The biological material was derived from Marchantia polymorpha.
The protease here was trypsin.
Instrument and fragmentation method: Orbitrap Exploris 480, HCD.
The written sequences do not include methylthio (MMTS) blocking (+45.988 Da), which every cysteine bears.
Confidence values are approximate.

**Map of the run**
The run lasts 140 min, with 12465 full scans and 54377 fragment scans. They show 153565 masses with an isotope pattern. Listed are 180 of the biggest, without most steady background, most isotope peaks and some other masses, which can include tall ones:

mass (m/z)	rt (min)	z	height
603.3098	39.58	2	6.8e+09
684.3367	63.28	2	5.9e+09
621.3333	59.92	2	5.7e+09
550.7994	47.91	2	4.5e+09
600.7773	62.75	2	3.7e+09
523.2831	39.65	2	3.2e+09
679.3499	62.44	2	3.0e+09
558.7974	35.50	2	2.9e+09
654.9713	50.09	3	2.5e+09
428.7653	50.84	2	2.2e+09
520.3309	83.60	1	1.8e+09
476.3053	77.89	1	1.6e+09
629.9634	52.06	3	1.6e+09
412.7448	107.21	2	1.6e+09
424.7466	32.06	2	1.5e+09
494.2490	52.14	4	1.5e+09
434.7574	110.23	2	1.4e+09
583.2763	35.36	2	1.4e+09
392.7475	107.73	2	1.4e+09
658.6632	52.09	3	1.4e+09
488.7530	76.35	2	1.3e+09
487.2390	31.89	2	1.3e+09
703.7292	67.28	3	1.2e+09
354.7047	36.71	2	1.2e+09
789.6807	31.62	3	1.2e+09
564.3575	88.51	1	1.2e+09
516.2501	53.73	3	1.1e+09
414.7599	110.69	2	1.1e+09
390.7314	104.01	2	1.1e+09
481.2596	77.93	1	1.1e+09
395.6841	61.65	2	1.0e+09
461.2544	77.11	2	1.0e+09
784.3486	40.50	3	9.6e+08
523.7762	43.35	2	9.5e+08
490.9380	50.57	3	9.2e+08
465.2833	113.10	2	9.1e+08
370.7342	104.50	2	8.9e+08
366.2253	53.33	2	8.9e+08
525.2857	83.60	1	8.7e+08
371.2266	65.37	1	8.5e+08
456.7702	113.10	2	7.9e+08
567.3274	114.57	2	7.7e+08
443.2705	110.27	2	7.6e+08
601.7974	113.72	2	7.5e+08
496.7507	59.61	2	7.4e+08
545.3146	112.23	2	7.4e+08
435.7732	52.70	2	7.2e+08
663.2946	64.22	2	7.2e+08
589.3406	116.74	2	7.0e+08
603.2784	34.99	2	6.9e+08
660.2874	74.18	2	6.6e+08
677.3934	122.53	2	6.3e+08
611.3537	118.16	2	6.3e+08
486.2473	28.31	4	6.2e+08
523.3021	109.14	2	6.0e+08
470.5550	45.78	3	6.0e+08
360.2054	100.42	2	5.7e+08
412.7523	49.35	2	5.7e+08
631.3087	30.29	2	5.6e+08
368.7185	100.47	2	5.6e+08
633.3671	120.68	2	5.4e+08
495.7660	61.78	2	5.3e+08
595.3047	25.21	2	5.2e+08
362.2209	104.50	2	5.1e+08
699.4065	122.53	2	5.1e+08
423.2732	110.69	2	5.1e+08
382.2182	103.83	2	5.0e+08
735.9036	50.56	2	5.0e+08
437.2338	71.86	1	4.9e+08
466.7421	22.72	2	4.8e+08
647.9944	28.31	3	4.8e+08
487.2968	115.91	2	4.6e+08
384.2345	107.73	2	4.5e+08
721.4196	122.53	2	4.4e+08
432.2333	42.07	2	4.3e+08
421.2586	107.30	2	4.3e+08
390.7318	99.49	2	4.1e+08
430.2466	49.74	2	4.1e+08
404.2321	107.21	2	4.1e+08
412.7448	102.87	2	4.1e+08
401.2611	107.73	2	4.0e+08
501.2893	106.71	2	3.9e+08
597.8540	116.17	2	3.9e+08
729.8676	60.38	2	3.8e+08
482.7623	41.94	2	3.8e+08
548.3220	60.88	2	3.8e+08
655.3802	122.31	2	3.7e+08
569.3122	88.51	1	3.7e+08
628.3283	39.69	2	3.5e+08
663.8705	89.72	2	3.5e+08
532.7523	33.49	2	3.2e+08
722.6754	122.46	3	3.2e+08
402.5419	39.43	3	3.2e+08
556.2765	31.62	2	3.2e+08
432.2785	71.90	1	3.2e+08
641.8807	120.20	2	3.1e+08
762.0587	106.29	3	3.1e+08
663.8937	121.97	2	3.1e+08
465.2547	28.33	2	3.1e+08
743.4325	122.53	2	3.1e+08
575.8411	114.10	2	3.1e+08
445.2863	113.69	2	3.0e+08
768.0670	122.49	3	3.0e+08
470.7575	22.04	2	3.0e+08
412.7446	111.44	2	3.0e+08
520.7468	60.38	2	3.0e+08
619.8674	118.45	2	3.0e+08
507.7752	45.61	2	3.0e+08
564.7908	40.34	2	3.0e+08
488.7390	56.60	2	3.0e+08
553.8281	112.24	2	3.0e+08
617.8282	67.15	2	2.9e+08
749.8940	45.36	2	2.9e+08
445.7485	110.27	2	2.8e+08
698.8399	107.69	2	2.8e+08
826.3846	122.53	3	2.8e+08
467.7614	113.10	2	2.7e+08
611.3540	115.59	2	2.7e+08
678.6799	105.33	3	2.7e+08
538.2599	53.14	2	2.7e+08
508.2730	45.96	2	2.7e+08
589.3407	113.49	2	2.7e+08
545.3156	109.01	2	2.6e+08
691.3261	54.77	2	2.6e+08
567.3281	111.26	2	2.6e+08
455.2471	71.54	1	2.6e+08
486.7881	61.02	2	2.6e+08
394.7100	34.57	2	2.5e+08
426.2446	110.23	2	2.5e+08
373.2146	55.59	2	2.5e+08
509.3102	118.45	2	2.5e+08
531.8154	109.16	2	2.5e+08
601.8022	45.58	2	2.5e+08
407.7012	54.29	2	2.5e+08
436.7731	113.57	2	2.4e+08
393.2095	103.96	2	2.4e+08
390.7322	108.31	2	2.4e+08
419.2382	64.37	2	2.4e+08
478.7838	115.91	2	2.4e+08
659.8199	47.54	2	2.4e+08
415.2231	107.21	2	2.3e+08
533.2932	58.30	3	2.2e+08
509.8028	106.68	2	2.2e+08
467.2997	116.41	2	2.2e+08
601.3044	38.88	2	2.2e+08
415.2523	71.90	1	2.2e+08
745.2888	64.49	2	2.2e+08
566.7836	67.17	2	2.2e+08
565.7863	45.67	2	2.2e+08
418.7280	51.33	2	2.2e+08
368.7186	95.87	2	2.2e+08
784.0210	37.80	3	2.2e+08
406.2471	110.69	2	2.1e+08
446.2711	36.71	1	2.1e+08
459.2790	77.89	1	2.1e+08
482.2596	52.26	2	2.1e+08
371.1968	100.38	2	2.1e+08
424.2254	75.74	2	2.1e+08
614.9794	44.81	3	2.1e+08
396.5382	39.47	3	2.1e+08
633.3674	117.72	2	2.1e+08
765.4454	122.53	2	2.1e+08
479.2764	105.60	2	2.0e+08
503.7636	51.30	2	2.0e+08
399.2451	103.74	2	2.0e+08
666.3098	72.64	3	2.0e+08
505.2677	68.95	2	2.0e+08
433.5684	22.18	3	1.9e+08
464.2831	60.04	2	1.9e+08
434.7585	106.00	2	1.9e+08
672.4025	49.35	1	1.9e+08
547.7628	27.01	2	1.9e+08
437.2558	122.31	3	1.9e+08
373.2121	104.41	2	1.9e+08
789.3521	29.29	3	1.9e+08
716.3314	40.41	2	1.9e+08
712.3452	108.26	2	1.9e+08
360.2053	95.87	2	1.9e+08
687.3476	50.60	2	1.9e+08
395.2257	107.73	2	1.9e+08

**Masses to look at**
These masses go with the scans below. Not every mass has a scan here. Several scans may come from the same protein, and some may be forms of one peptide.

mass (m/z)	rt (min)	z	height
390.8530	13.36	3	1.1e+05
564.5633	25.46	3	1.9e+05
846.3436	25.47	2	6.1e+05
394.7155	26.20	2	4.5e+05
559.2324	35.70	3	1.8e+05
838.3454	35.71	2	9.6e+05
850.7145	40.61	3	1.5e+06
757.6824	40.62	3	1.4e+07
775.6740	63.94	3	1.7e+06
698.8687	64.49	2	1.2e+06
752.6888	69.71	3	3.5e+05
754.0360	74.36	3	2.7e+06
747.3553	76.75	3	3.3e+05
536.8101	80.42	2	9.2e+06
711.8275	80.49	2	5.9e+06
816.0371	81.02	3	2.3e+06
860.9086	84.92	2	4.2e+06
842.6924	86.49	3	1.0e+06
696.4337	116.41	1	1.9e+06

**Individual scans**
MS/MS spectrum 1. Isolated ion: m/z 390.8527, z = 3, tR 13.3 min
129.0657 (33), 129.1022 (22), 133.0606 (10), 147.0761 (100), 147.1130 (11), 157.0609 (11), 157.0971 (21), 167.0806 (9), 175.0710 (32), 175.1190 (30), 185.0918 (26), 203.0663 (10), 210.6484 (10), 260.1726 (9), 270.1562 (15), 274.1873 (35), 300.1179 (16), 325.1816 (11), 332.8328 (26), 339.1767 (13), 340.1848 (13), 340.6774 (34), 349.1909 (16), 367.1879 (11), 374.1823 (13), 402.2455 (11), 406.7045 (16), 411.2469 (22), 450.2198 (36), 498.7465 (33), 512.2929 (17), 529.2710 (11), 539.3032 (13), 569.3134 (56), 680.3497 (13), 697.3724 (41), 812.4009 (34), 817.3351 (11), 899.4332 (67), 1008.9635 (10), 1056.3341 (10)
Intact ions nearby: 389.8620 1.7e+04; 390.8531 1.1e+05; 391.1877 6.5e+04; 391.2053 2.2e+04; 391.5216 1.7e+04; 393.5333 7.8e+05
Possible sequences:
- SSPSDQGTHVR (confidence 99%)
Source protein: Uncharacterized protein (AXG93_1823s1020, A0A176VWK6)
Peak labels:
129.0657 33 n/a
129.1022 22 n/a
133.0606 10 n/a
147.0761 100 a2
147.1130 11 n/a
157.0609 11 b2-H2O
157.0971 21 internal SP-CO
167.0806 9 internal SP-H2O
175.0710 32 b2
175.1190 30 y1
185.0918 26 internal SP
203.0663 10 internal SD
210.6484 10 n/a
260.1726 9 n/a
270.1562 15 n/a
274.1873 35 y2
300.1179 16 internal PSD
325.1816 11 n/a
332.8328 26 y9 3+
339.1767 13 n/a
340.1848 13 y6-H2O 2+
340.6774 34 y6-NH3 2+
349.1909 16 y6 2+
367.1879 11 n/a
374.1823 13 n/a
402.2455 11 n/a
406.7045 16 y7 2+
411.2469 22 y3
450.2198 36 y8 2+
498.7465 33 y9 2+
512.2929 17 y4
529.2710 11 n/a
539.3032 13 n/a
569.3134 56 y5
680.3497 13 y6-NH3
697.3724 41 y6
812.4009 34 y7
817.3351 11 n/a
899.4332 67 y8
1008.9635 10 n/a
1056.3341 10 n/a

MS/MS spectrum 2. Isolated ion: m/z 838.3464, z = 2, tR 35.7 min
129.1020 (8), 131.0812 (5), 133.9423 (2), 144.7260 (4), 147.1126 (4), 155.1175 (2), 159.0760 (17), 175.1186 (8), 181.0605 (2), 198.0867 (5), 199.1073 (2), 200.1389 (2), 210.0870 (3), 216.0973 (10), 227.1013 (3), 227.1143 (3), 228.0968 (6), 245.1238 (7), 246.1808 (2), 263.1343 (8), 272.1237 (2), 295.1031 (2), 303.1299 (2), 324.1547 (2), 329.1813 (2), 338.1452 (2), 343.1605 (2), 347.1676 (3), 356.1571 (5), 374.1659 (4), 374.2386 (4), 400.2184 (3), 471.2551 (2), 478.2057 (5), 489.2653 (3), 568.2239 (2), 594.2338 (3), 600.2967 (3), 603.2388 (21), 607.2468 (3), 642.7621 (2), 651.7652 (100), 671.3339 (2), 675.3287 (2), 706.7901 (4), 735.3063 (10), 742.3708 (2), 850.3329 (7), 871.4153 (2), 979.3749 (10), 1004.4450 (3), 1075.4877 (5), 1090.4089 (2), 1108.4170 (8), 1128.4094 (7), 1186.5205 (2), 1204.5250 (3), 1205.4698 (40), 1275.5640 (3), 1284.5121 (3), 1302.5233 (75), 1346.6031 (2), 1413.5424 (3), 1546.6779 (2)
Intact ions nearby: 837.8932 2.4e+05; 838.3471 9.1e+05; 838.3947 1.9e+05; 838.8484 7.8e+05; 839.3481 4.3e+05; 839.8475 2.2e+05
Possible sequences:
- ASSQPPEEDQEMGDR (confidence 99%)
Source protein: Uncharacterized protein (AXG93_1823s1020, A0A176VWK6)
Peak labels:
129.1020 8 n/a
131.0812 5 a2
133.9423 2 n/a
144.7260 4 n/a
147.1126 4 n/a
155.1175 2 n/a
159.0760 17 b2
175.1186 8 y1
181.0605 2 n/a
198.0867 5 internal SQ-H2O
199.1073 2 internal PE-CO
200.1389 2 n/a
210.0870 3 n/a
216.0973 10 internal SQ
227.1013 3 internal PE
227.1143 3 n/a
228.0968 6 b3-H2O
245.1238 7 n/a
246.1808 2 n/a
263.1343 8 n/a
272.1237 2 n/a
295.1031 2 n/a
303.1299 2 internal SSQ
324.1547 2 internal PPE
329.1813 2 n/a
338.1452 2 n/a
343.1605 2 n/a
347.1676 3 y3
356.1571 5 b4-H2O
374.1659 4 b4
374.2386 4 n/a
400.2184 3 n/a
471.2551 2 n/a
478.2057 5 y4
489.2653 3 n/a
568.2239 2 internal PPEED
594.2338 3 y10-H2O 2+
600.2967 3 n/a
603.2388 21 y10 2+
607.2468 3 y5
642.7621 2 y11-H2O 2+
651.7652 100 y11 2+
671.3339 2 n/a
675.3287 2 n/a
706.7901 4 y12-H2O 2+
735.3063 10 y6
742.3708 2 n/a
850.3329 7 y7
871.4153 2 n/a
979.3749 10 y8
1004.4450 3 n/a
1075.4877 5 n/a
1090.4089 2 y9-H2O
1108.4170 8 y9
1128.4094 7 n/a
1186.5205 2 n/a
1204.5250 3 n/a
1205.4698 40 y10
1275.5640 3 n/a
1284.5121 3 y11-H2O
1302.5233 75 y11
1346.6031 2 n/a
1413.5424 3 y12-NH3
1546.6779 2 n/a

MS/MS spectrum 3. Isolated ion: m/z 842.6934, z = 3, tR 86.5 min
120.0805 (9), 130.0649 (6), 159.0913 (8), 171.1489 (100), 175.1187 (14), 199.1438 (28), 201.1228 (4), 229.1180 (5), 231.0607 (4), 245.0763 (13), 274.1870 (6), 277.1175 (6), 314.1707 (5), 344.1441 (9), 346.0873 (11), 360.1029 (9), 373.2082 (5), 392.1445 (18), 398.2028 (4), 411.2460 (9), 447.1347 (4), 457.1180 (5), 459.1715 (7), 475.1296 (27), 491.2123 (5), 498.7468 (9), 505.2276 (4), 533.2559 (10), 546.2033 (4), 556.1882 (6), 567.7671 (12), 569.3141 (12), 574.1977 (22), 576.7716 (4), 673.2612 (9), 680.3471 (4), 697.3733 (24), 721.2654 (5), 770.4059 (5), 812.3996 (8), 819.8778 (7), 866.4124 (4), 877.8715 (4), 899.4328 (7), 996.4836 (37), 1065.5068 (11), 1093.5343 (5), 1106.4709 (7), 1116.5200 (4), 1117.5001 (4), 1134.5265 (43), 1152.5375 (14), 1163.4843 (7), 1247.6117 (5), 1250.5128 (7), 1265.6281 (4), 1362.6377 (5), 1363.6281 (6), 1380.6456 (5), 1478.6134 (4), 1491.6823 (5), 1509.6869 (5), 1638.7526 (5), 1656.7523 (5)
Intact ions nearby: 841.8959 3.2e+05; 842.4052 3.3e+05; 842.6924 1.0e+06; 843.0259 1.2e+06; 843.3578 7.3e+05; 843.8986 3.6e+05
Against scan 1, the neutral mass is about 1355.52 Da heavier. Shared peaks include scan 1's y1, y2, y3, y5, y6, y7, y8 and y9 2+.
Possible sequences:
- VVDDDEVFEDLSS[Phospho]PSDQGTHVR (confidence 99%)
Source protein: Uncharacterized protein (AXG93_1823s1020, A0A176VWK6)
Peak labels:
120.0805 9 imm. F
130.0649 6 n/a
159.0913 8 n/a
171.1489 100 a2
175.1187 14 y1
199.1438 28 b2
201.1228 4 internal LS
229.1180 5 internal EV
231.0607 4 internal DD
245.0763 13 internal DE
274.1870 6 y2
277.1175 6 internal FE
314.1707 5 b3
344.1441 9 internal DEV
346.0873 11 internal DDD
360.1029 9 internal DDE
373.2082 5 n/a
392.1445 18 internal FED
398.2028 4 n/a
411.2460 9 y3
447.1347 4 n/a
457.1180 5 n/a
459.1715 7 internal DDEV
475.1296 27 internal DDDE
491.2123 5 internal DEVF
498.7468 9 y9 2+
505.2276 4 internal EVFE
533.2559 10 y10-H3PO4 2+
546.2033 4 n/a
556.1882 6 n/a
567.7671 12 n/a
569.3141 12 y5
574.1977 22 n/a
576.7716 4 y11-H3PO4 2+
673.2612 9 b6
680.3471 4 y6-NH3
697.3733 24 y6
721.2654 5 n/a
770.4059 5 n/a
812.3996 8 y7
819.8778 7 n/a
866.4124 4 n/a
877.8715 4 y15 2+
899.4328 7 y8
996.4836 37 y9
1065.5068 11 y10-H3PO4
1093.5343 5 n/a
1106.4709 7 n/a
1116.5200 4 n/a
1117.5001 4 n/a
1134.5265 43 n/a
1152.5375 14 y11-H3PO4
1163.4843 7 n/a
1247.6117 5 n/a
1250.5128 7 y11
1265.6281 4 y12-H3PO4
1362.6377 5 n/a
1363.6281 6 n/a
1380.6456 5 y13-H3PO4
1478.6134 4 y13
1491.6823 5 n/a
1509.6869 5 y14-H3PO4
1638.7526 5 n/a
1656.7523 5 y15-H3PO4

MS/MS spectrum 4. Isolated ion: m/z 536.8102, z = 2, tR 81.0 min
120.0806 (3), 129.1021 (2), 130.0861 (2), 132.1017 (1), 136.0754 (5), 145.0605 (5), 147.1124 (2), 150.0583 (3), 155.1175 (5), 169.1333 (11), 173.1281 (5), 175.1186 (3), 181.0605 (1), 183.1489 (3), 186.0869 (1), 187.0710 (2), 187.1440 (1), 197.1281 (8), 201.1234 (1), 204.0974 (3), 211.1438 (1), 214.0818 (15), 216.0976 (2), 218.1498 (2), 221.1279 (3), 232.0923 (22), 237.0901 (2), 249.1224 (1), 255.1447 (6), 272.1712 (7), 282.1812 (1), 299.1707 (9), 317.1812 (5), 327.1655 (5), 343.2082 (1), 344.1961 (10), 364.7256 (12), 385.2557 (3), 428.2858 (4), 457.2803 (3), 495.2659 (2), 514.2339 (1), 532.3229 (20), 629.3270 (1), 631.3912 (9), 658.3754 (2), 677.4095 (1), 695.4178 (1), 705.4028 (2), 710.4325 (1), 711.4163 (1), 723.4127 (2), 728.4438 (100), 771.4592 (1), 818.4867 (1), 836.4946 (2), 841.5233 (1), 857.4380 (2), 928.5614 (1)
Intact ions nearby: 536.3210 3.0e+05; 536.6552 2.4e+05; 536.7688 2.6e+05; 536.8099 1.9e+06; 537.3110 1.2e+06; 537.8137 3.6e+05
Possible sequences:
- SGSIPVFIPR (confidence 99%)
Source protein: Uncharacterized protein (AXG93_1823s1020, A0A176VWK6)
Peak labels:
120.0806 3 imm. F
129.1021 2 n/a
130.0861 2 n/a
132.1017 1 n/a
136.0754 5 n/a
145.0605 5 b2
147.1124 2 n/a
150.0583 3 n/a
155.1175 5 n/a
169.1333 11 internal PV-CO
173.1281 5 internal SI-CO
175.1186 3 y1
181.0605 1 n/a
183.1489 3 internal IP-CO
186.0869 1 n/a
187.0710 2 n/a
187.1440 1 n/a
197.1281 8 internal PV
201.1234 1 internal SI
204.0974 3 a3
211.1438 1 internal IP
214.0818 15 b3-H2O
216.0976 2 n/a
218.1498 2 n/a
221.1279 3 n/a
232.0923 22 b3
237.0901 2 n/a
249.1224 1 n/a
255.1447 6 y2-NH3
272.1712 7 y2
282.1812 1 n/a
299.1707 9 n/a
317.1812 5 n/a
327.1655 5 b4-H2O
343.2082 1 n/a
344.1961 10 internal PVF
364.7256 12 y6 2+
385.2557 3 y3
428.2858 4 n/a
457.2803 3 internal IPVF
495.2659 2 n/a
514.2339 1 n/a
532.3229 20 y4
629.3270 1 n/a
631.3912 9 y5
658.3754 2 n/a
677.4095 1 n/a
695.4178 1 n/a
705.4028 2 n/a
710.4325 1 n/a
711.4163 1 y6-NH3
723.4127 2 n/a
728.4438 100 y6
771.4592 1 n/a
818.4867 1 n/a
836.4946 2 n/a
841.5233 1 y7
857.4380 2 n/a
928.5614 1 y8

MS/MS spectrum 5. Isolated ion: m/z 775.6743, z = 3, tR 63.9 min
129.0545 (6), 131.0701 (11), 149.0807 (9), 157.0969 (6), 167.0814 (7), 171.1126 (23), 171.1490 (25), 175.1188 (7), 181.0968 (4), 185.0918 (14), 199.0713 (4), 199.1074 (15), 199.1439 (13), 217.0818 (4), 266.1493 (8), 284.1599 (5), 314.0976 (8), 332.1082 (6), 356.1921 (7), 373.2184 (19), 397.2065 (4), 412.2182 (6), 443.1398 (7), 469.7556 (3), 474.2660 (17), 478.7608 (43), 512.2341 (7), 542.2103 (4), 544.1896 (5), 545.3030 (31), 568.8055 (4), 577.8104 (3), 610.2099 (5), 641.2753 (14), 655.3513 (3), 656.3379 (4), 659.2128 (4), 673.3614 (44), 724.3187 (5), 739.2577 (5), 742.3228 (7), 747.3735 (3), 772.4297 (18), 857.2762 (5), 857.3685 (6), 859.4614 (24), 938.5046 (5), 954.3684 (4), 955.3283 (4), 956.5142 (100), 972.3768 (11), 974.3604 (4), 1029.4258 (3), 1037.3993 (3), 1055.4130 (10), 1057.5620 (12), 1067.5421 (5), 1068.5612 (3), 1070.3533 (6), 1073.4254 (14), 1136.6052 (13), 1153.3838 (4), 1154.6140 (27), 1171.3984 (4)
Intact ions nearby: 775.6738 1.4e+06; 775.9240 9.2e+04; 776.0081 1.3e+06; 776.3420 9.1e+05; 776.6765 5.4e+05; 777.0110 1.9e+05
Possible sequences:
- VVT[Phospho]DDETDDTPTPSVQATPTR (confidence 98%)
Source protein: Uncharacterized protein (AXG93_1823s1020, A0A176VWK6)
Peak labels:
129.0545 6 n/a
131.0701 11 n/a
149.0807 9 n/a
157.0969 6 internal PS-CO
167.0814 7 internal PS-H2O
171.1126 23 internal TP-CO
171.1490 25 a2
175.1188 7 y1
181.0968 4 internal TP-H2O
185.0918 14 internal PS
199.0713 4 internal TD-H2O
199.1074 15 internal TP
199.1439 13 b2
217.0818 4 internal TD
266.1493 8 internal PSV-H2O
284.1599 5 internal PSV
314.0976 8 internal TDD-H2O
332.1082 6 internal TDD
356.1921 7 y3-NH3
373.2184 19 y3
397.2065 4 b4-H3PO4
412.2182 6 internal PSVQ
443.1398 7 n/a
469.7556 3 y9-H2O 2+
474.2660 17 y4
478.7608 43 y9 2+
512.2341 7 b5-H3PO4
542.2103 4 n/a
544.1896 5 n/a
545.3030 31 y5
568.8055 4 y11-H2O 2+
577.8104 3 y11 2+
610.2099 5 b5
641.2753 14 b6-H3PO4
655.3513 3 y6-H2O
656.3379 4 y6-NH3
659.2128 4 n/a
673.3614 44 y6
724.3187 5 n/a
739.2577 5 b6
742.3228 7 b7-H3PO4
747.3735 3 n/a
772.4297 18 y7
857.2762 5 n/a
857.3685 6 n/a
859.4614 24 y8
938.5046 5 y9-H2O
954.3684 4 n/a
955.3283 4 b8
956.5142 100 y9
972.3768 11 b9-H3PO4
974.3604 4 n/a
1029.4258 3 n/a
1037.3993 3 n/a
1055.4130 10 n/a
1057.5620 12 y10
1067.5421 5 n/a
1068.5612 3 n/a
1070.3533 6 b9
1073.4254 14 b10-H3PO4
1136.6052 13 y11-H2O
1153.3838 4 b10-H2O
1154.6140 27 y11
1171.3984 4 b10

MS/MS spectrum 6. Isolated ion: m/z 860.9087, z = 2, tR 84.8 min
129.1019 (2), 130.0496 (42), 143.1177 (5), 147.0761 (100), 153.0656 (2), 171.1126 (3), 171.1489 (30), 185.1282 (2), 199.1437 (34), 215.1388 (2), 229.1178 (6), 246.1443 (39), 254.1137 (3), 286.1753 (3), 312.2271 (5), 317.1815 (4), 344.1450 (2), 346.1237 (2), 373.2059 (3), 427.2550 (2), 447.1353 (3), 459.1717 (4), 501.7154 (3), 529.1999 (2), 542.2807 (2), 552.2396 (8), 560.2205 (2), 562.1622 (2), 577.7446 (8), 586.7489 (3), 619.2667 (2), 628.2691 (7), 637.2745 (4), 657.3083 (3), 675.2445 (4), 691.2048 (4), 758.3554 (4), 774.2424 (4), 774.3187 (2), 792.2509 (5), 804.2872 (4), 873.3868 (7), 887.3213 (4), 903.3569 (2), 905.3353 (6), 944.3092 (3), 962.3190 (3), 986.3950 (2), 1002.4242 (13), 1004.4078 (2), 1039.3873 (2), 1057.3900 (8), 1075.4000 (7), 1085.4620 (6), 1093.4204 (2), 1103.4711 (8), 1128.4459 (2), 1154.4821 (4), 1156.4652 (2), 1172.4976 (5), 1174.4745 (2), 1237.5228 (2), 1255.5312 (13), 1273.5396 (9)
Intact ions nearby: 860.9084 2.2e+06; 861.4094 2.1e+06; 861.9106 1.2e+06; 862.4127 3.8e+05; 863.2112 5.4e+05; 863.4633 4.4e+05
Possible sequences:
- VVIDDDTDETSTLAVQ (confidence 99%)
Source protein: Uncharacterized protein (AXG93_1823s1020, A0A176VWK6)
Peak labels:
129.1019 2 n/a
130.0496 42 y1-NH3
143.1177 5 internal AV-CO
147.0761 100 y1
153.0656 2 n/a
171.1126 3 internal AV
171.1489 30 a2
185.1282 2 internal LA
199.1437 34 b2
215.1388 2 internal TL
229.1178 6 y2-NH3
246.1443 39 y2
254.1137 3 n/a
286.1753 3 internal TLA
312.2271 5 b3
317.1815 4 y3
344.1450 2 internal IDD
346.1237 2 internal TDE
373.2059 3 internal STLA
427.2550 2 b4
447.1353 3 internal DDDT
459.1717 4 internal IDDD
501.7154 3 n/a
529.1999 2 n/a
542.2807 2 b5
552.2396 8 n/a
560.2205 2 n/a
562.1622 2 n/a
577.7446 8 n/a
586.7489 3 n/a
619.2667 2 n/a
628.2691 7 n/a
637.2745 4 n/a
657.3083 3 b6
675.2445 4 n/a
691.2048 4 n/a
758.3554 4 b7
774.2424 4 n/a
774.3187 2 n/a
792.2509 5 n/a
804.2872 4 n/a
873.3868 7 b8
887.3213 4 n/a
903.3569 2 n/a
905.3353 6 n/a
944.3092 3 n/a
962.3190 3 n/a
986.3950 2 n/a
1002.4242 13 b9
1004.4078 2 n/a
1039.3873 2 n/a
1057.3900 8 n/a
1075.4000 7 n/a
1085.4620 6 b10-H2O
1093.4204 2 n/a
1103.4711 8 b10
1128.4459 2 n/a
1154.4821 4 n/a
1156.4652 2 n/a
1172.4976 5 b11-H2O
1174.4745 2 n/a
1237.5228 2 n/a
1255.5312 13 n/a
1273.5396 9 b12-H2O

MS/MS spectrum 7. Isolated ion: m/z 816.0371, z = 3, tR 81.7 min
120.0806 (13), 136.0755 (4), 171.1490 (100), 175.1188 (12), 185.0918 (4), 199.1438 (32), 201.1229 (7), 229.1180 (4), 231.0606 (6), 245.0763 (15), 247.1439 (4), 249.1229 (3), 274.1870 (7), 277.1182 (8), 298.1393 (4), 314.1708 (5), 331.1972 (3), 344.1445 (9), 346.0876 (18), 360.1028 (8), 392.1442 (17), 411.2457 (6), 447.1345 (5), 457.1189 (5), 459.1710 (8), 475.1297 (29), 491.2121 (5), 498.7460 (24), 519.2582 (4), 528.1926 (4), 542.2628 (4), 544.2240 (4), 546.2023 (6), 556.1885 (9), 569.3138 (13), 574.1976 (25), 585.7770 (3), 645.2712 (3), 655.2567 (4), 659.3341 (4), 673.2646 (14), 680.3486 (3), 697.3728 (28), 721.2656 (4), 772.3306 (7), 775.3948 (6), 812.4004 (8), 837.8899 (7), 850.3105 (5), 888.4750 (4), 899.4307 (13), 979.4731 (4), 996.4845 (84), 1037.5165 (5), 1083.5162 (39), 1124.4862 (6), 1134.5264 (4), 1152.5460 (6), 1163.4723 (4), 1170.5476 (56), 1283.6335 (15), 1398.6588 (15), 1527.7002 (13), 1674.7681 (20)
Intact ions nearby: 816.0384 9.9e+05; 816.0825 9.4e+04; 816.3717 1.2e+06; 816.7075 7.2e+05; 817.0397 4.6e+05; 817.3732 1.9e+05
Relative to scan 3, this peptide measures about 79.97 Da lighter. Shared peaks include scan 3's y2, y3, y5, y6, y7, y8, y9 and y9 2+. Shifted by that mass, divided by the ion's charge: that scan's y11 to 1170.5476, y13 to 1398.6588, y15 2+ to 837.8899.
Possible sequences:
- VVDDDEVFEDLSSPSDQGTHVR (confidence 99%)
Source protein: Uncharacterized protein (AXG93_1823s1020, A0A176VWK6)
Peak labels:
120.0806 13 imm. F
136.0755 4 n/a
171.1490 100 a2
175.1188 12 y1
185.0918 4 internal SP
199.1438 32 b2
201.1229 7 internal LS
229.1180 4 internal EV
231.0606 6 internal DD
245.0763 15 internal DE
247.1439 4 internal VF
249.1229 3 internal FE-CO
274.1870 7 y2
277.1182 8 internal FE
298.1393 4 n/a
314.1708 5 b3
331.1972 3 n/a
344.1445 9 internal DEV
346.0876 18 internal DDD
360.1028 8 internal DDE
392.1442 17 internal FED
411.2457 6 y3
447.1345 5 n/a
457.1189 5 n/a
459.1710 8 internal DDEV
475.1297 29 internal DDDE
491.2121 5 internal DEVF
498.7460 24 y9 2+
519.2582 4 n/a
528.1926 4 n/a
542.2628 4 y10 2+
544.2240 4 b5
546.2023 6 n/a
556.1885 9 n/a
569.3138 13 y5
574.1976 25 n/a
585.7770 3 y11 2+
645.2712 3 a6
655.2567 4 b6-H2O
659.3341 4 n/a
673.2646 14 b6
680.3486 3 y6-NH3
697.3728 28 y6
721.2656 4 n/a
772.3306 7 b7
775.3948 6 n/a
812.4004 8 y7
837.8899 7 y15 2+
850.3105 5 n/a
888.4750 4 n/a
899.4307 13 y8
979.4731 4 n/a
996.4845 84 y9
1037.5165 5 n/a
1083.5162 39 y10
1124.4862 6 y20 2+
1134.5264 4 n/a
1152.5460 6 y11-H2O
1163.4723 4 b10
1170.5476 56 y11
1283.6335 15 y12
1398.6588 15 y13
1527.7002 13 y14
1674.7681 20 y15

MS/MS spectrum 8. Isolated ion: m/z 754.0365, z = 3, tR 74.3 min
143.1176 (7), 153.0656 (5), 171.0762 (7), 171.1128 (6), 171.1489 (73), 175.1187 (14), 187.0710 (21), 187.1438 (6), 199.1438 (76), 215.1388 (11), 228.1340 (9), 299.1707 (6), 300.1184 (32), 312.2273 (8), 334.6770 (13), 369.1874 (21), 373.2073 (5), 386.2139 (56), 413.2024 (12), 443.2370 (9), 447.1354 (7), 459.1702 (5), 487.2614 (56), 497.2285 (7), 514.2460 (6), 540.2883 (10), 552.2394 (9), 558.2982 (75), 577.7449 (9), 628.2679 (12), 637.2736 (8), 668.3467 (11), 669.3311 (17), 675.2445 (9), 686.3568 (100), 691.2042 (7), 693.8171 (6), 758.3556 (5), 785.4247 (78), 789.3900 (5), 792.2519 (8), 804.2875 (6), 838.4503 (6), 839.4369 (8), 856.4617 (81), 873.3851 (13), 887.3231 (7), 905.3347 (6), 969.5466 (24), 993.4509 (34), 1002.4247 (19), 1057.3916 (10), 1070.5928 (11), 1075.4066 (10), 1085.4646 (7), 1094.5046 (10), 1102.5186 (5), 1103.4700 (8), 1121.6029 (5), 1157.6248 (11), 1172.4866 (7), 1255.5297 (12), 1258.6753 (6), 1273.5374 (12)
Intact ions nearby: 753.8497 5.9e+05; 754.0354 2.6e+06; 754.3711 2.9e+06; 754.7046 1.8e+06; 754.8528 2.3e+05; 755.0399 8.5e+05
Against scan 6, the neutral mass is about 539.28 Da heavier. Shared peaks include scan 6's b2, b3, b7, b8, b9 and b10. Moved by the same mass: that scan's y1 to 686.3568 (y6 here), y2 to 785.4247 (y7 here), y3 to 856.4617 (y8 here).
Possible sequences:
- VVIDDDTDETSTLAVQATPNR (confidence 99%)
Source protein: Uncharacterized protein (AXG93_1823s1020, A0A176VWK6)
Peak labels:
143.1176 7 internal AV-CO
153.0656 5 n/a
171.0762 7 n/a
171.1128 6 internal AV
171.1489 73 a2
175.1187 14 y1
187.0710 21 n/a
187.1438 6 internal TL-CO
199.1438 76 b2
215.1388 11 internal TL
228.1340 9 internal VQ
299.1707 6 internal AVQ
300.1184 32 n/a
312.2273 8 b3
334.6770 13 y6-H2O 2+
369.1874 21 y3-NH3
373.2073 5 internal STLA
386.2139 56 y3
413.2024 12 n/a
443.2370 9 n/a
447.1354 7 internal DDDT
459.1702 5 internal IDDD
487.2614 56 y4
497.2285 7 n/a
514.2460 6 n/a
540.2883 10 y5-H2O
552.2394 9 n/a
558.2982 75 y5
577.7449 9 n/a
628.2679 12 n/a
637.2736 8 n/a
668.3467 11 y6-H2O
669.3311 17 y6-NH3
675.2445 9 n/a
686.3568 100 y6
691.2042 7 n/a
693.8171 6 n/a
758.3556 5 b7
785.4247 78 y7
789.3900 5 n/a
792.2519 8 n/a
804.2875 6 n/a
838.4503 6 y8-H2O
839.4369 8 y8-NH3
856.4617 81 y8
873.3851 13 b8
887.3231 7 n/a
905.3347 6 n/a
969.5466 24 y9
993.4509 34 n/a
1002.4247 19 b9
1057.3916 10 n/a
1070.5928 11 y10
1075.4066 10 n/a
1085.4646 7 b10-H2O
1094.5046 10 n/a
1102.5186 5 n/a
1103.4700 8 b10
1121.6029 5 n/a
1157.6248 11 y11
1172.4866 7 b11-H2O
1255.5297 12 n/a
1258.6753 6 y12
1273.5374 12 b12-H2O

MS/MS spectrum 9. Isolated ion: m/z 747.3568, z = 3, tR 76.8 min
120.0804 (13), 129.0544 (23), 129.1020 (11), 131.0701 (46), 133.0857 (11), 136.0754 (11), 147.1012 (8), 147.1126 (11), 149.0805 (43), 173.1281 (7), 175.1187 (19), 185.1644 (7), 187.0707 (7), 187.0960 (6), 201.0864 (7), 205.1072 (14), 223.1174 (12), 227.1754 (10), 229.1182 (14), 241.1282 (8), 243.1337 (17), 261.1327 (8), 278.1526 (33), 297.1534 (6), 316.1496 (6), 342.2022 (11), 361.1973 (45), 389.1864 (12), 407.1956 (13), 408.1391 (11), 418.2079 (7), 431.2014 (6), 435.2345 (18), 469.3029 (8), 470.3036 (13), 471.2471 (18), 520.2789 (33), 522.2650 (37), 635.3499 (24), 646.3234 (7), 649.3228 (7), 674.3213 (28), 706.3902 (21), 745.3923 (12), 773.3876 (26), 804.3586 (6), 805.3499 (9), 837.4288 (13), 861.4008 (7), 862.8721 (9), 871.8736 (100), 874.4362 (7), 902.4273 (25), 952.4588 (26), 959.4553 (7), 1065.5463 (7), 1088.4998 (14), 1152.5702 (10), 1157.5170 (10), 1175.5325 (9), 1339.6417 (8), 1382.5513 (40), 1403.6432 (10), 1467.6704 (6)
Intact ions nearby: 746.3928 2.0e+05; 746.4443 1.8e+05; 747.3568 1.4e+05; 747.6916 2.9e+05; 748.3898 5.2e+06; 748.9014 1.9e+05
Possible sequences:
- RGSASSQVEGESLDMALSPYR (confidence 99%)
Source protein: Uncharacterized protein (AXG93_1823s1020, A0A176VWK6)
Peak labels:
120.0804 13 n/a
129.0544 23 n/a
129.1020 11 n/a
131.0701 46 n/a
133.0857 11 n/a
136.0754 11 imm. Y
147.1012 8 n/a
147.1126 11 n/a
149.0805 43 n/a
173.1281 7 n/a
175.1187 19 y1
185.1644 7 n/a
187.0707 7 n/a
187.0960 6 n/a
201.0864 7 n/a
205.1072 14 n/a
223.1174 12 n/a
227.1754 10 n/a
229.1182 14 n/a
241.1282 8 n/a
243.1337 17 n/a
261.1327 8 n/a
278.1526 33 n/a
297.1534 6 n/a
316.1496 6 internal SLD
342.2022 11 n/a
361.1973 45 n/a
389.1864 12 n/a
407.1956 13 n/a
408.1391 11 n/a
418.2079 7 y3-NH3
431.2014 6 n/a
435.2345 18 y3
469.3029 8 n/a
470.3036 13 n/a
471.2471 18 n/a
520.2789 33 n/a
522.2650 37 y4
635.3499 24 y5
646.3234 7 a7
649.3228 7 n/a
674.3213 28 b7
706.3902 21 y6
745.3923 12 a8
773.3876 26 b8
804.3586 6 n/a
805.3499 9 n/a
837.4288 13 y7
861.4008 7 n/a
862.8721 9 n/a
871.8736 100 n/a
874.4362 7 a9
902.4273 25 b9
952.4588 26 y8
959.4553 7 b10
1065.5463 7 y9
1088.4998 14 b11
1152.5702 10 y10
1157.5170 10 b12-H2O
1175.5325 9 b12
1339.6417 8 n/a
1382.5513 40 n/a
1403.6432 10 b14
1467.6704 6 y13

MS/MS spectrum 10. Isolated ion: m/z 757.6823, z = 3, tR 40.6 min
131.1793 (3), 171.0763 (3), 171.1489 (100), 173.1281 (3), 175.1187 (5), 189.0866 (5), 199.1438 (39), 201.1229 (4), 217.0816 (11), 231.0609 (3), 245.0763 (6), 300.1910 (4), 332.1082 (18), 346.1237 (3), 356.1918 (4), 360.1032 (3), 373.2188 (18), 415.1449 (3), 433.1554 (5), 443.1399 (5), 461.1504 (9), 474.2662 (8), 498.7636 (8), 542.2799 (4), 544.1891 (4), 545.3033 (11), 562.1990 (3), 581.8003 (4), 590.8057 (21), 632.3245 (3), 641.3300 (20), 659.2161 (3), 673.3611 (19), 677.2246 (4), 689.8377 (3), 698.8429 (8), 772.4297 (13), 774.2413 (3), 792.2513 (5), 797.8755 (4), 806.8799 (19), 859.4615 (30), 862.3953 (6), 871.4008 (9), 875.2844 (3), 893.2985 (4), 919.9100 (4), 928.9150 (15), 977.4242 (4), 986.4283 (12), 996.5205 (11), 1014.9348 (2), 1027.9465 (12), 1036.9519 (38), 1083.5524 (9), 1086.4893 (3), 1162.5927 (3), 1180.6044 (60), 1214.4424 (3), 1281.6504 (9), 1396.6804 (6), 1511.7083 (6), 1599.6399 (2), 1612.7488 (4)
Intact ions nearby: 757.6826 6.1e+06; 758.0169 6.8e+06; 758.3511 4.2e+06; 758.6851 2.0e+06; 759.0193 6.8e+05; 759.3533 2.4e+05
Possible sequences:
- VVTDDETDDTPSHSVQATPTR (confidence 99%)
Source protein: Uncharacterized protein (AXG93_1823s1020, A0A176VWK6)
Peak labels:
131.1793 3 n/a
171.0763 3 n/a
171.1489 100 a2
173.1281 3 internal VT-CO
175.1187 5 y1
189.0866 5 internal TD-CO
199.1438 39 b2
201.1229 4 internal VT
217.0816 11 internal TD
231.0609 3 internal DD
245.0763 6 internal DE
300.1910 4 b3
332.1082 18 internal TDD
346.1237 3 internal DET
356.1918 4 y3-NH3
360.1032 3 internal DDE
373.2188 18 y3
415.1449 3 n/a
433.1554 5 internal TDDT
443.1399 5 n/a
461.1504 9 internal TDDE
474.2662 8 y4
498.7636 8 y9 2+
542.2799 4 y10 2+
544.1891 4 n/a
545.3033 11 y5
562.1990 3 n/a
581.8003 4 y11-H2O 2+
590.8057 21 y11 2+
632.3245 3 y12-H2O 2+
641.3300 20 y12 2+
659.2161 3 n/a
673.3611 19 y6
677.2246 4 n/a
689.8377 3 y13-H2O 2+
698.8429 8 y13 2+
772.4297 13 y7
774.2413 3 n/a
792.2513 5 n/a
797.8755 4 y15-H2O 2+
806.8799 19 y15 2+
859.4615 30 y8
862.3953 6 y16-H2O 2+
871.4008 9 y16 2+
875.2844 3 n/a
893.2985 4 n/a
919.9100 4 y17-H2O 2+
928.9150 15 y17 2+
977.4242 4 y18-H2O 2+
986.4283 12 y18 2+
996.5205 11 y9
1014.9348 2 n/a
1027.9465 12 y19-H2O 2+
1036.9519 38 y19 2+
1083.5524 9 y10
1086.4893 3 y20 2+
1162.5927 3 y11-H2O
1180.6044 60 y11
1214.4424 3 n/a
1281.6504 9 y12
1396.6804 6 y13
1511.7083 6 y14
1599.6399 2 n/a
1612.7488 4 y15

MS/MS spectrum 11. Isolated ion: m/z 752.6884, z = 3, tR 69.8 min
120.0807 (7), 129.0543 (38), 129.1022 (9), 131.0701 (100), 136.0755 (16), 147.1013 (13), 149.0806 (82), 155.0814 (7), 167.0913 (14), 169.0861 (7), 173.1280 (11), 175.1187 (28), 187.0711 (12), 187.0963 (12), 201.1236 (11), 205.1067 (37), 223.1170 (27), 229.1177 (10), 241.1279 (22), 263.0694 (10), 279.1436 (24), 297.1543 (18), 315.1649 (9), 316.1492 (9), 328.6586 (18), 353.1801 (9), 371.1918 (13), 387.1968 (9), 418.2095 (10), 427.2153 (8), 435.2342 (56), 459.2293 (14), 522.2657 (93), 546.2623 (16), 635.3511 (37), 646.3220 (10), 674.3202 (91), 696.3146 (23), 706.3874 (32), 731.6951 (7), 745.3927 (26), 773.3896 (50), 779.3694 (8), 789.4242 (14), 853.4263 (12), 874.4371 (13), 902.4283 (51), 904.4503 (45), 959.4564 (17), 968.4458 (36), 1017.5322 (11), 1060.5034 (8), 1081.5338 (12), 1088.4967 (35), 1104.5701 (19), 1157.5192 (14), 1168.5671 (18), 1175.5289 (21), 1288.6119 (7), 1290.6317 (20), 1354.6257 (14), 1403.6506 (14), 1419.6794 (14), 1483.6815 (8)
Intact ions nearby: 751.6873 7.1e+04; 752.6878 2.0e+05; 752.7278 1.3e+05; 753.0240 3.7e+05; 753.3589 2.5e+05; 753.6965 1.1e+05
Relative to scan 9, this peptide measures about 15.99 Da heavier. Shared peaks include that scan's b11, b12, b14, y1, y3, y4, y5 and y6. Moved by the same mass: that scan's y7 to 853.4263, y8 to 968.4458, y9 to 1081.5338, y10 to 1168.5671, y13 to 1483.6815.
Possible sequences:
- RGSASSQVEGESLDM[Oxidation]ALSPYR (confidence 99%)
Source protein: Uncharacterized protein (AXG93_1823s1020, A0A176VWK6)
Peak labels:
120.0807 7 n/a
129.0543 38 n/a
129.1022 9 n/a
131.0701 100 n/a
136.0755 16 imm. Y
147.1013 13 n/a
149.0806 82 n/a
155.0814 7 n/a
167.0913 14 n/a
169.0861 7 n/a
173.1280 11 internal SL-CO
175.1187 28 y1
187.0711 12 internal EG
187.0963 12 n/a
201.1236 11 internal SL
205.1067 37 n/a
223.1170 27 n/a
229.1177 10 internal VE
241.1279 22 n/a
263.0694 10 internal DM[Oxidation]
279.1436 24 n/a
297.1543 18 internal SQV-H2O
315.1649 9 internal SQV
316.1492 9 internal SLD
328.6586 18 b7-H2O 2+
353.1801 9 n/a
371.1918 13 n/a
387.1968 9 b8 2+
418.2095 10 y3-NH3
427.2153 8 y7 2+
435.2342 56 y3
459.2293 14 b5
522.2657 93 y4
546.2623 16 b6
635.3511 37 y5
646.3220 10 a7
674.3202 91 b7
696.3146 23 n/a
706.3874 32 y6
731.6951 7 n/a
745.3927 26 a8
773.3896 50 b8
779.3694 8 n/a
789.4242 14 y7-CH4SO
853.4263 12 y7
874.4371 13 a9
902.4283 51 b9
904.4503 45 y8-CH4SO
959.4564 17 b10
968.4458 36 y8
1017.5322 11 y9-CH4SO
1060.5034 8 a11
1081.5338 12 y9
1088.4967 35 b11
1104.5701 19 y10-CH4SO
1157.5192 14 b12-H2O
1168.5671 18 y10
1175.5289 21 b12
1288.6119 7 b13
1290.6317 20 y12-CH4SO
1354.6257 14 y12
1403.6506 14 b14
1419.6794 14 y13-CH4SO
1483.6815 8 y13

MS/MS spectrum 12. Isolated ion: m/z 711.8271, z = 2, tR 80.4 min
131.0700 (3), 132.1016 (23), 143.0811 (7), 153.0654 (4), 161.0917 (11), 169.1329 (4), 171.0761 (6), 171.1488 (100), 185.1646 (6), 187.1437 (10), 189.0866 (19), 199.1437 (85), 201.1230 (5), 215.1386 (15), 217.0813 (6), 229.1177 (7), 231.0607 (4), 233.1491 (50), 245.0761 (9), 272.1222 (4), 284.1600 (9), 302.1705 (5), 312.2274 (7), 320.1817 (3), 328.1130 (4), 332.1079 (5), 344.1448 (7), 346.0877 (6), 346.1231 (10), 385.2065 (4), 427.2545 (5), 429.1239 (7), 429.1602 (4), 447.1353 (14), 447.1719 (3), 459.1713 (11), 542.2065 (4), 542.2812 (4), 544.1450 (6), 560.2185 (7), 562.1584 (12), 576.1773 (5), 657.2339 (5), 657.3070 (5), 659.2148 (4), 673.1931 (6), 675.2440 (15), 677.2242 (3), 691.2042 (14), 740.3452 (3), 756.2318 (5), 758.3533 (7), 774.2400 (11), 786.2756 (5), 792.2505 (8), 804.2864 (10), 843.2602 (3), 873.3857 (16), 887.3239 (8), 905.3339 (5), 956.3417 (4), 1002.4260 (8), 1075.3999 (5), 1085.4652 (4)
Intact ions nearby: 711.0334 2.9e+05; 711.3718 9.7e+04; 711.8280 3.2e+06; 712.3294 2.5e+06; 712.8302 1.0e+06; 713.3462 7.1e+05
Against scan 6, this peptide measures about 298.16 Da lighter. Recurring here: scan 6's b2, b3, b4, b5, b6, b7, b8 and b9.
Possible sequences:
- VVIDDDTDETSTL (confidence 99%)
Source protein: Uncharacterized protein (AXG93_1823s1020, A0A176VWK6)
Peak labels:
131.0700 3 n/a
132.1016 23 y1
143.0811 7 n/a
153.0654 4 n/a
161.0917 11 internal TS-CO
169.1329 4 n/a
171.0761 6 internal TS-H2O
171.1488 100 a2
185.1646 6 n/a
187.1437 10 n/a
189.0866 19 internal TS
199.1437 85 b2
201.1230 5 internal ID-CO
215.1386 15 y2-H2O
217.0813 6 internal DT
229.1177 7 internal ID
231.0607 4 internal DD
233.1491 50 y2
245.0761 9 internal DE
272.1222 4 n/a
284.1600 9 n/a
302.1705 5 y3-H2O
312.2274 7 b3
320.1817 3 y3
328.1130 4 internal TDE-H2O
332.1079 5 internal DDT
344.1448 7 internal IDD
346.0877 6 internal DDD
346.1231 10 internal TDE
385.2065 4 n/a
427.2545 5 b4
429.1239 7 n/a
429.1602 4 n/a
447.1353 14 internal DDDT
447.1719 3 internal TDET
459.1713 11 internal IDDD
542.2065 4 n/a
542.2812 4 b5
544.1450 6 n/a
560.2185 7 n/a
562.1584 12 n/a
576.1773 5 n/a
657.2339 5 n/a
657.3070 5 b6
659.2148 4 n/a
673.1931 6 n/a
675.2440 15 n/a
677.2242 3 n/a
691.2042 14 n/a
740.3452 3 b7-H2O
756.2318 5 n/a
758.3533 7 b7
774.2400 11 n/a
786.2756 5 n/a
792.2505 8 n/a
804.2864 10 n/a
843.2602 3 n/a
873.3857 16 b8
887.3239 8 n/a
905.3339 5 n/a
956.3417 4 n/a
1002.4260 8 b9
1075.3999 5 n/a
1085.4652 4 b10-H2O

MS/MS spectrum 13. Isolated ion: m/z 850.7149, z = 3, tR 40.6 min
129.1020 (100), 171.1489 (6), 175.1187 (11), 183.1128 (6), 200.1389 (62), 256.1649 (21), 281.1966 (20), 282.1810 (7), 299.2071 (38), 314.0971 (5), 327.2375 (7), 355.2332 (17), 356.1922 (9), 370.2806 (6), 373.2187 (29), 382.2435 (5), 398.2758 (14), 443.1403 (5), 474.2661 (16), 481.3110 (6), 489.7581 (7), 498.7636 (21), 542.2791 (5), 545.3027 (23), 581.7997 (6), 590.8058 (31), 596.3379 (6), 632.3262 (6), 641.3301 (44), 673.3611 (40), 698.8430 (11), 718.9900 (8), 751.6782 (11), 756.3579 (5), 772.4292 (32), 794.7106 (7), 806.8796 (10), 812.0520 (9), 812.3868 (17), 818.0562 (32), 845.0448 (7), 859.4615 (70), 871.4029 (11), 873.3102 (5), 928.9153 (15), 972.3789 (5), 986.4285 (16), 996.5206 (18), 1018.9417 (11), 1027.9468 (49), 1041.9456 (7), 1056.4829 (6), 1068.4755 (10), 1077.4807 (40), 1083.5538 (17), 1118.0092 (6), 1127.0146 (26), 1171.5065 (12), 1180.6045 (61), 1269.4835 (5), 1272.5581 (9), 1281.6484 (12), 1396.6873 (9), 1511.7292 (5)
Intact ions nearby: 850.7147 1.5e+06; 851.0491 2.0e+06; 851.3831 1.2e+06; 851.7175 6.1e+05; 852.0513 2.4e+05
Relative to scan 10, this peptide measures about 279.10 Da heavier. The peaks in common include that scan's y12, y12 2+, y13, y13 2+, y15 2+, y16 2+, y17 2+ and y18 2+.
Possible sequences:
- AKVVT[Phospho]DDETDDTPSHSVQATPTR (confidence 98%)
Source protein: Uncharacterized protein (AXG93_1823s1020, A0A176VWK6)
Peak labels:
129.1020 100 n/a
171.1489 6 n/a
175.1187 11 y1
183.1128 6 b2-NH3
200.1389 62 b2
256.1649 21 n/a
281.1966 20 b3-H2O
282.1810 7 b3-NH3
299.2071 38 b3
314.0971 5 n/a
327.2375 7 internal KVV
355.2332 17 n/a
356.1922 9 y3-NH3
370.2806 6 a4
373.2187 29 y3
382.2435 5 n/a
398.2758 14 b4
443.1403 5 n/a
474.2661 16 y4
481.3110 6 b5-H3PO4
489.7581 7 y9-H2O 2+
498.7636 21 y9 2+
542.2791 5 y10 2+
545.3027 23 y5
581.7997 6 y11-H2O 2+
590.8058 31 y11 2+
596.3379 6 b6-H3PO4
632.3262 6 y12-H2O 2+
641.3301 44 y12 2+
673.3611 40 y6
698.8430 11 y13 2+
718.9900 8 n/a
751.6782 11 n/a
756.3579 5 y14 2+
772.4292 32 y7
794.7106 7 n/a
806.8796 10 y15 2+
812.0520 9 n/a
812.3868 17 n/a
818.0562 32 prec-H3PO4 3+
845.0448 7 prec-NH3 3+
859.4615 70 y8
871.4029 11 y16 2+
873.3102 5 n/a
928.9153 15 y17 2+
972.3789 5 n/a
986.4285 16 y18 2+
996.5206 18 y9
1018.9417 11 n/a
1027.9468 49 y19-H3PO4 2+
1041.9456 7 n/a
1056.4829 6 b10-H3PO4
1068.4755 10 n/a
1077.4807 40 y20-H3PO4 2+
1083.5538 17 y10
1118.0092 6 n/a
1127.0146 26 y21-H3PO4 2+
1171.5065 12 b11-H3PO4
1180.6045 61 y11
1269.4835 5 b11
1272.5581 9 b12-H3PO4
1281.6484 12 y12
1396.6873 9 y13
1511.7292 5 n/a

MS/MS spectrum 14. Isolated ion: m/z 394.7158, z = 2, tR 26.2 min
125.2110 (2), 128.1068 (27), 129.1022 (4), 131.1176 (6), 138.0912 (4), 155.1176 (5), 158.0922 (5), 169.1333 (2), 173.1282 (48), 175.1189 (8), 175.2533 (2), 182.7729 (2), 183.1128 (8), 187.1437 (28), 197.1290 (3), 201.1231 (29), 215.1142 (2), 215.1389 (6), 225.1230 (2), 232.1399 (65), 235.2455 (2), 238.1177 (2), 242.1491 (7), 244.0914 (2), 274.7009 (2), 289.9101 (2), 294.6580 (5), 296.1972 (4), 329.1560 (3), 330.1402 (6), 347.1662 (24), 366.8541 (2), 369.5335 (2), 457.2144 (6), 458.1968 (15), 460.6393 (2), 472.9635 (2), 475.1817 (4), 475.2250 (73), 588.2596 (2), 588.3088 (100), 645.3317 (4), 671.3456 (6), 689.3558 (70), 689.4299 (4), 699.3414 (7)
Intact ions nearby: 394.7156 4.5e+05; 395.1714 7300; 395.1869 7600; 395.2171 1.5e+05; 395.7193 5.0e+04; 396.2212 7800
Possible sequences:
- VTIQDGR (confidence 50%)
- VTLQDGR (confidence 50%)
Source protein: PKD/REJ-like domain-containing protein (Mp_4g14480, A0AAF6B9V4)
Peak labels, taking the likeliest candidate:
125.2110 2 n/a
128.1068 27 n/a
129.1022 4 n/a
131.1176 6 n/a
138.0912 4 n/a
155.1176 5 n/a
158.0922 5 y1-NH3
169.1333 2 n/a
173.1282 48 a2
175.1189 8 y1
175.2533 2 n/a
182.7729 2 n/a
183.1128 8 b2-H2O
187.1437 28 internal TI-CO
197.1290 3 internal TI-H2O
201.1231 29 b2
215.1142 2 y2-NH3
215.1389 6 internal TI
225.1230 2 n/a
232.1399 65 y2
235.2455 2 n/a
238.1177 2 y4 2+
242.1491 7 internal IQ
244.0914 2 internal QD
274.7009 2 n/a
289.9101 2 n/a
294.6580 5 y5 2+
296.1972 4 b3-H2O
329.1560 3 y3-H2O
330.1402 6 y3-NH3
347.1662 24 y3
366.8541 2 n/a
369.5335 2 n/a
457.2144 6 y4-H2O
458.1968 15 y4-NH3
460.6393 2 n/a
472.9635 2 n/a
475.1817 4 n/a
475.2250 73 y4
588.2596 2 n/a
588.3088 100 y5
645.3317 4 n/a
671.3456 6 y6-H2O
689.3558 70 y6
689.4299 4 n/a
699.3414 7 n/a

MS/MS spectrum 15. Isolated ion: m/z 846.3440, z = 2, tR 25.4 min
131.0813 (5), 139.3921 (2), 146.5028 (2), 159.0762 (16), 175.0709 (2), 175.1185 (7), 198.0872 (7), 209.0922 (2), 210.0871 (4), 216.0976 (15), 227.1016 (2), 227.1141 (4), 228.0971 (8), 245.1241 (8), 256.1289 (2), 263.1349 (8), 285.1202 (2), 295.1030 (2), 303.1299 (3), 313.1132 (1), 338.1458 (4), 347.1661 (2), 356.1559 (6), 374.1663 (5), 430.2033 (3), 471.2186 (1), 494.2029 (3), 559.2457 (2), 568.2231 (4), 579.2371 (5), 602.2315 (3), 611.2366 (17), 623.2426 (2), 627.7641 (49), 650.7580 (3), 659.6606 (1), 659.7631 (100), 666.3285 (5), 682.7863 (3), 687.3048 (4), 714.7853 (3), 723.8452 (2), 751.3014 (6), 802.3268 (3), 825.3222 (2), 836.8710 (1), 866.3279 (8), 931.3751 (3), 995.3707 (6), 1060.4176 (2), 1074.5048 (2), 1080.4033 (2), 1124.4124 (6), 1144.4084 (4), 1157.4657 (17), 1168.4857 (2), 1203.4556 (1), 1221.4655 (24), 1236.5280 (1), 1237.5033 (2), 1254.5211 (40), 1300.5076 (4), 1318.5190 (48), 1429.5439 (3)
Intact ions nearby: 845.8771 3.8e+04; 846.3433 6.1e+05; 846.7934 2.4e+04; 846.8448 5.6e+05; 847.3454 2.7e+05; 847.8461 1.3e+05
Against scan 2, the neutral mass is about 16.00 Da heavier. Shared peaks include scan 2's b2, b4, y1 and y3. Shifted by that mass: that scan's y4 to 494.2029, y5 to 623.2426, y6 to 751.3014, y7 to 866.3279, y8 to 995.3707.
Possible sequences:
- ASSQPPEEDQEM[Oxidation]GDR (confidence 99%)
Source protein: Uncharacterized protein (AXG93_1823s1020, A0A176VWK6)
Peak labels:
131.0813 5 a2
139.3921 2 n/a
146.5028 2 n/a
159.0762 16 b2
175.0709 2 internal SS
175.1185 7 y1
198.0872 7 internal SQ-H2O
209.0922 2 internal PE-H2O
210.0871 4 n/a
216.0976 15 internal SQ
227.1016 2 internal PE
227.1141 4 n/a
228.0971 8 b3-H2O
245.1241 8 n/a
256.1289 2 n/a
263.1349 8 n/a
285.1202 2 internal SSQ-H2O
295.1030 2 n/a
303.1299 3 internal SSQ
313.1132 1 n/a
338.1458 4 n/a
347.1661 2 y3
356.1559 6 b4-H2O
374.1663 5 b4
430.2033 3 y4-CH4SO
471.2186 1 b5
494.2029 3 y4
559.2457 2 y5-CH4SO
568.2231 4 internal PPEED
579.2371 5 y10-CH4SO 2+
602.2315 3 y10-H2O 2+
611.2366 17 y10 2+
623.2426 2 y5
627.7641 49 y11-CH4SO 2+
650.7580 3 y11-H2O 2+
659.6606 1 n/a
659.7631 100 y11 2+
666.3285 5 n/a
682.7863 3 n/a
687.3048 4 y6-CH4SO
714.7853 3 y12-H2O 2+
723.8452 2 n/a
751.3014 6 y6
802.3268 3 y7-CH4SO
825.3222 2 n/a
836.8710 1 n/a
866.3279 8 y7
931.3751 3 y8-CH4SO
995.3707 6 y8
1060.4176 2 y9-CH4SO
1074.5048 2 n/a
1080.4033 2 n/a
1124.4124 6 y9
1144.4084 4 n/a
1157.4657 17 y10-CH4SO
1168.4857 2 n/a
1203.4556 1 y10-H2O
1221.4655 24 y10
1236.5280 1 n/a
1237.5033 2 n/a
1254.5211 40 y11-CH4SO
1300.5076 4 y11-H2O
1318.5190 48 y11
1429.5439 3 y12-NH3

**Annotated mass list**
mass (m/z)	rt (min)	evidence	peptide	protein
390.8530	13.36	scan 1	SSPSDQGTHVR	Uncharacterized protein (A0A176VWK6)
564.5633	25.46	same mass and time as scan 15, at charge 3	ASSQPPEEDQEM[Oxidation]GDR	Uncharacterized protein (A0A176VWK6)
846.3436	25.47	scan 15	ASSQPPEEDQEM[Oxidation]GDR	Uncharacterized protein (A0A176VWK6)
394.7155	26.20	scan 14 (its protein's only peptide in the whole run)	VTIQDGR (I or L uncertain)	PKD/REJ-like domain-containing protein (A0AAF6B9V4) (rests on one peptide)
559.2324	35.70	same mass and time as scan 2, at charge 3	ASSQPPEEDQEMGDR	Uncharacterized protein (A0A176VWK6)
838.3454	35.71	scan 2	ASSQPPEEDQEMGDR	Uncharacterized protein (A0A176VWK6)
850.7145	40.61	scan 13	AKVVT[Phospho]DDETDDTPSHSVQATPTR	Uncharacterized protein (A0A176VWK6)
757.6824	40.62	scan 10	VVTDDETDDTPSHSVQATPTR	Uncharacterized protein (A0A176VWK6)
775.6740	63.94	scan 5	VVT[Phospho]DDETDDTPTPSVQATPTR	Uncharacterized protein (A0A176VWK6)
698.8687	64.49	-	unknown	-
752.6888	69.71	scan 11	RGSASSQVEGESLDM[Oxidation]ALSPYR	Uncharacterized protein (A0A176VWK6)
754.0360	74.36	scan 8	VVIDDDTDETSTLAVQATPNR	Uncharacterized protein (A0A176VWK6)
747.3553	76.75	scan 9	RGSASSQVEGESLDMALSPYR	Uncharacterized protein (A0A176VWK6)
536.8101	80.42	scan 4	SGSIPVFIPR	Uncharacterized protein (A0A176VWK6)
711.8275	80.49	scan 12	VVIDDDTDETSTL	Uncharacterized protein (A0A176VWK6)
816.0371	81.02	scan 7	VVDDDEVFEDLSSPSDQGTHVR	Uncharacterized protein (A0A176VWK6)
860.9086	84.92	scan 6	VVIDDDTDETSTLAVQ	Uncharacterized protein (A0A176VWK6)
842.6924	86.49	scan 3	VVDDDEVFEDLSS[Phospho]PSDQGTHVR	Uncharacterized protein (A0A176VWK6)
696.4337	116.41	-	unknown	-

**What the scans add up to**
- Scans 1, 2, 3, 4, 5, 6, 7, 8, 9, 10, 11, 12, 13 and 15: 11 peptides of Uncharacterized protein (AXG93_1823s1020, A0A176VWK6). These scans cover residues 1700-1720, 1728-1750, 1760-1780, 1789-1810, 1838-1862 and 1866-1886 of its 1905 residues.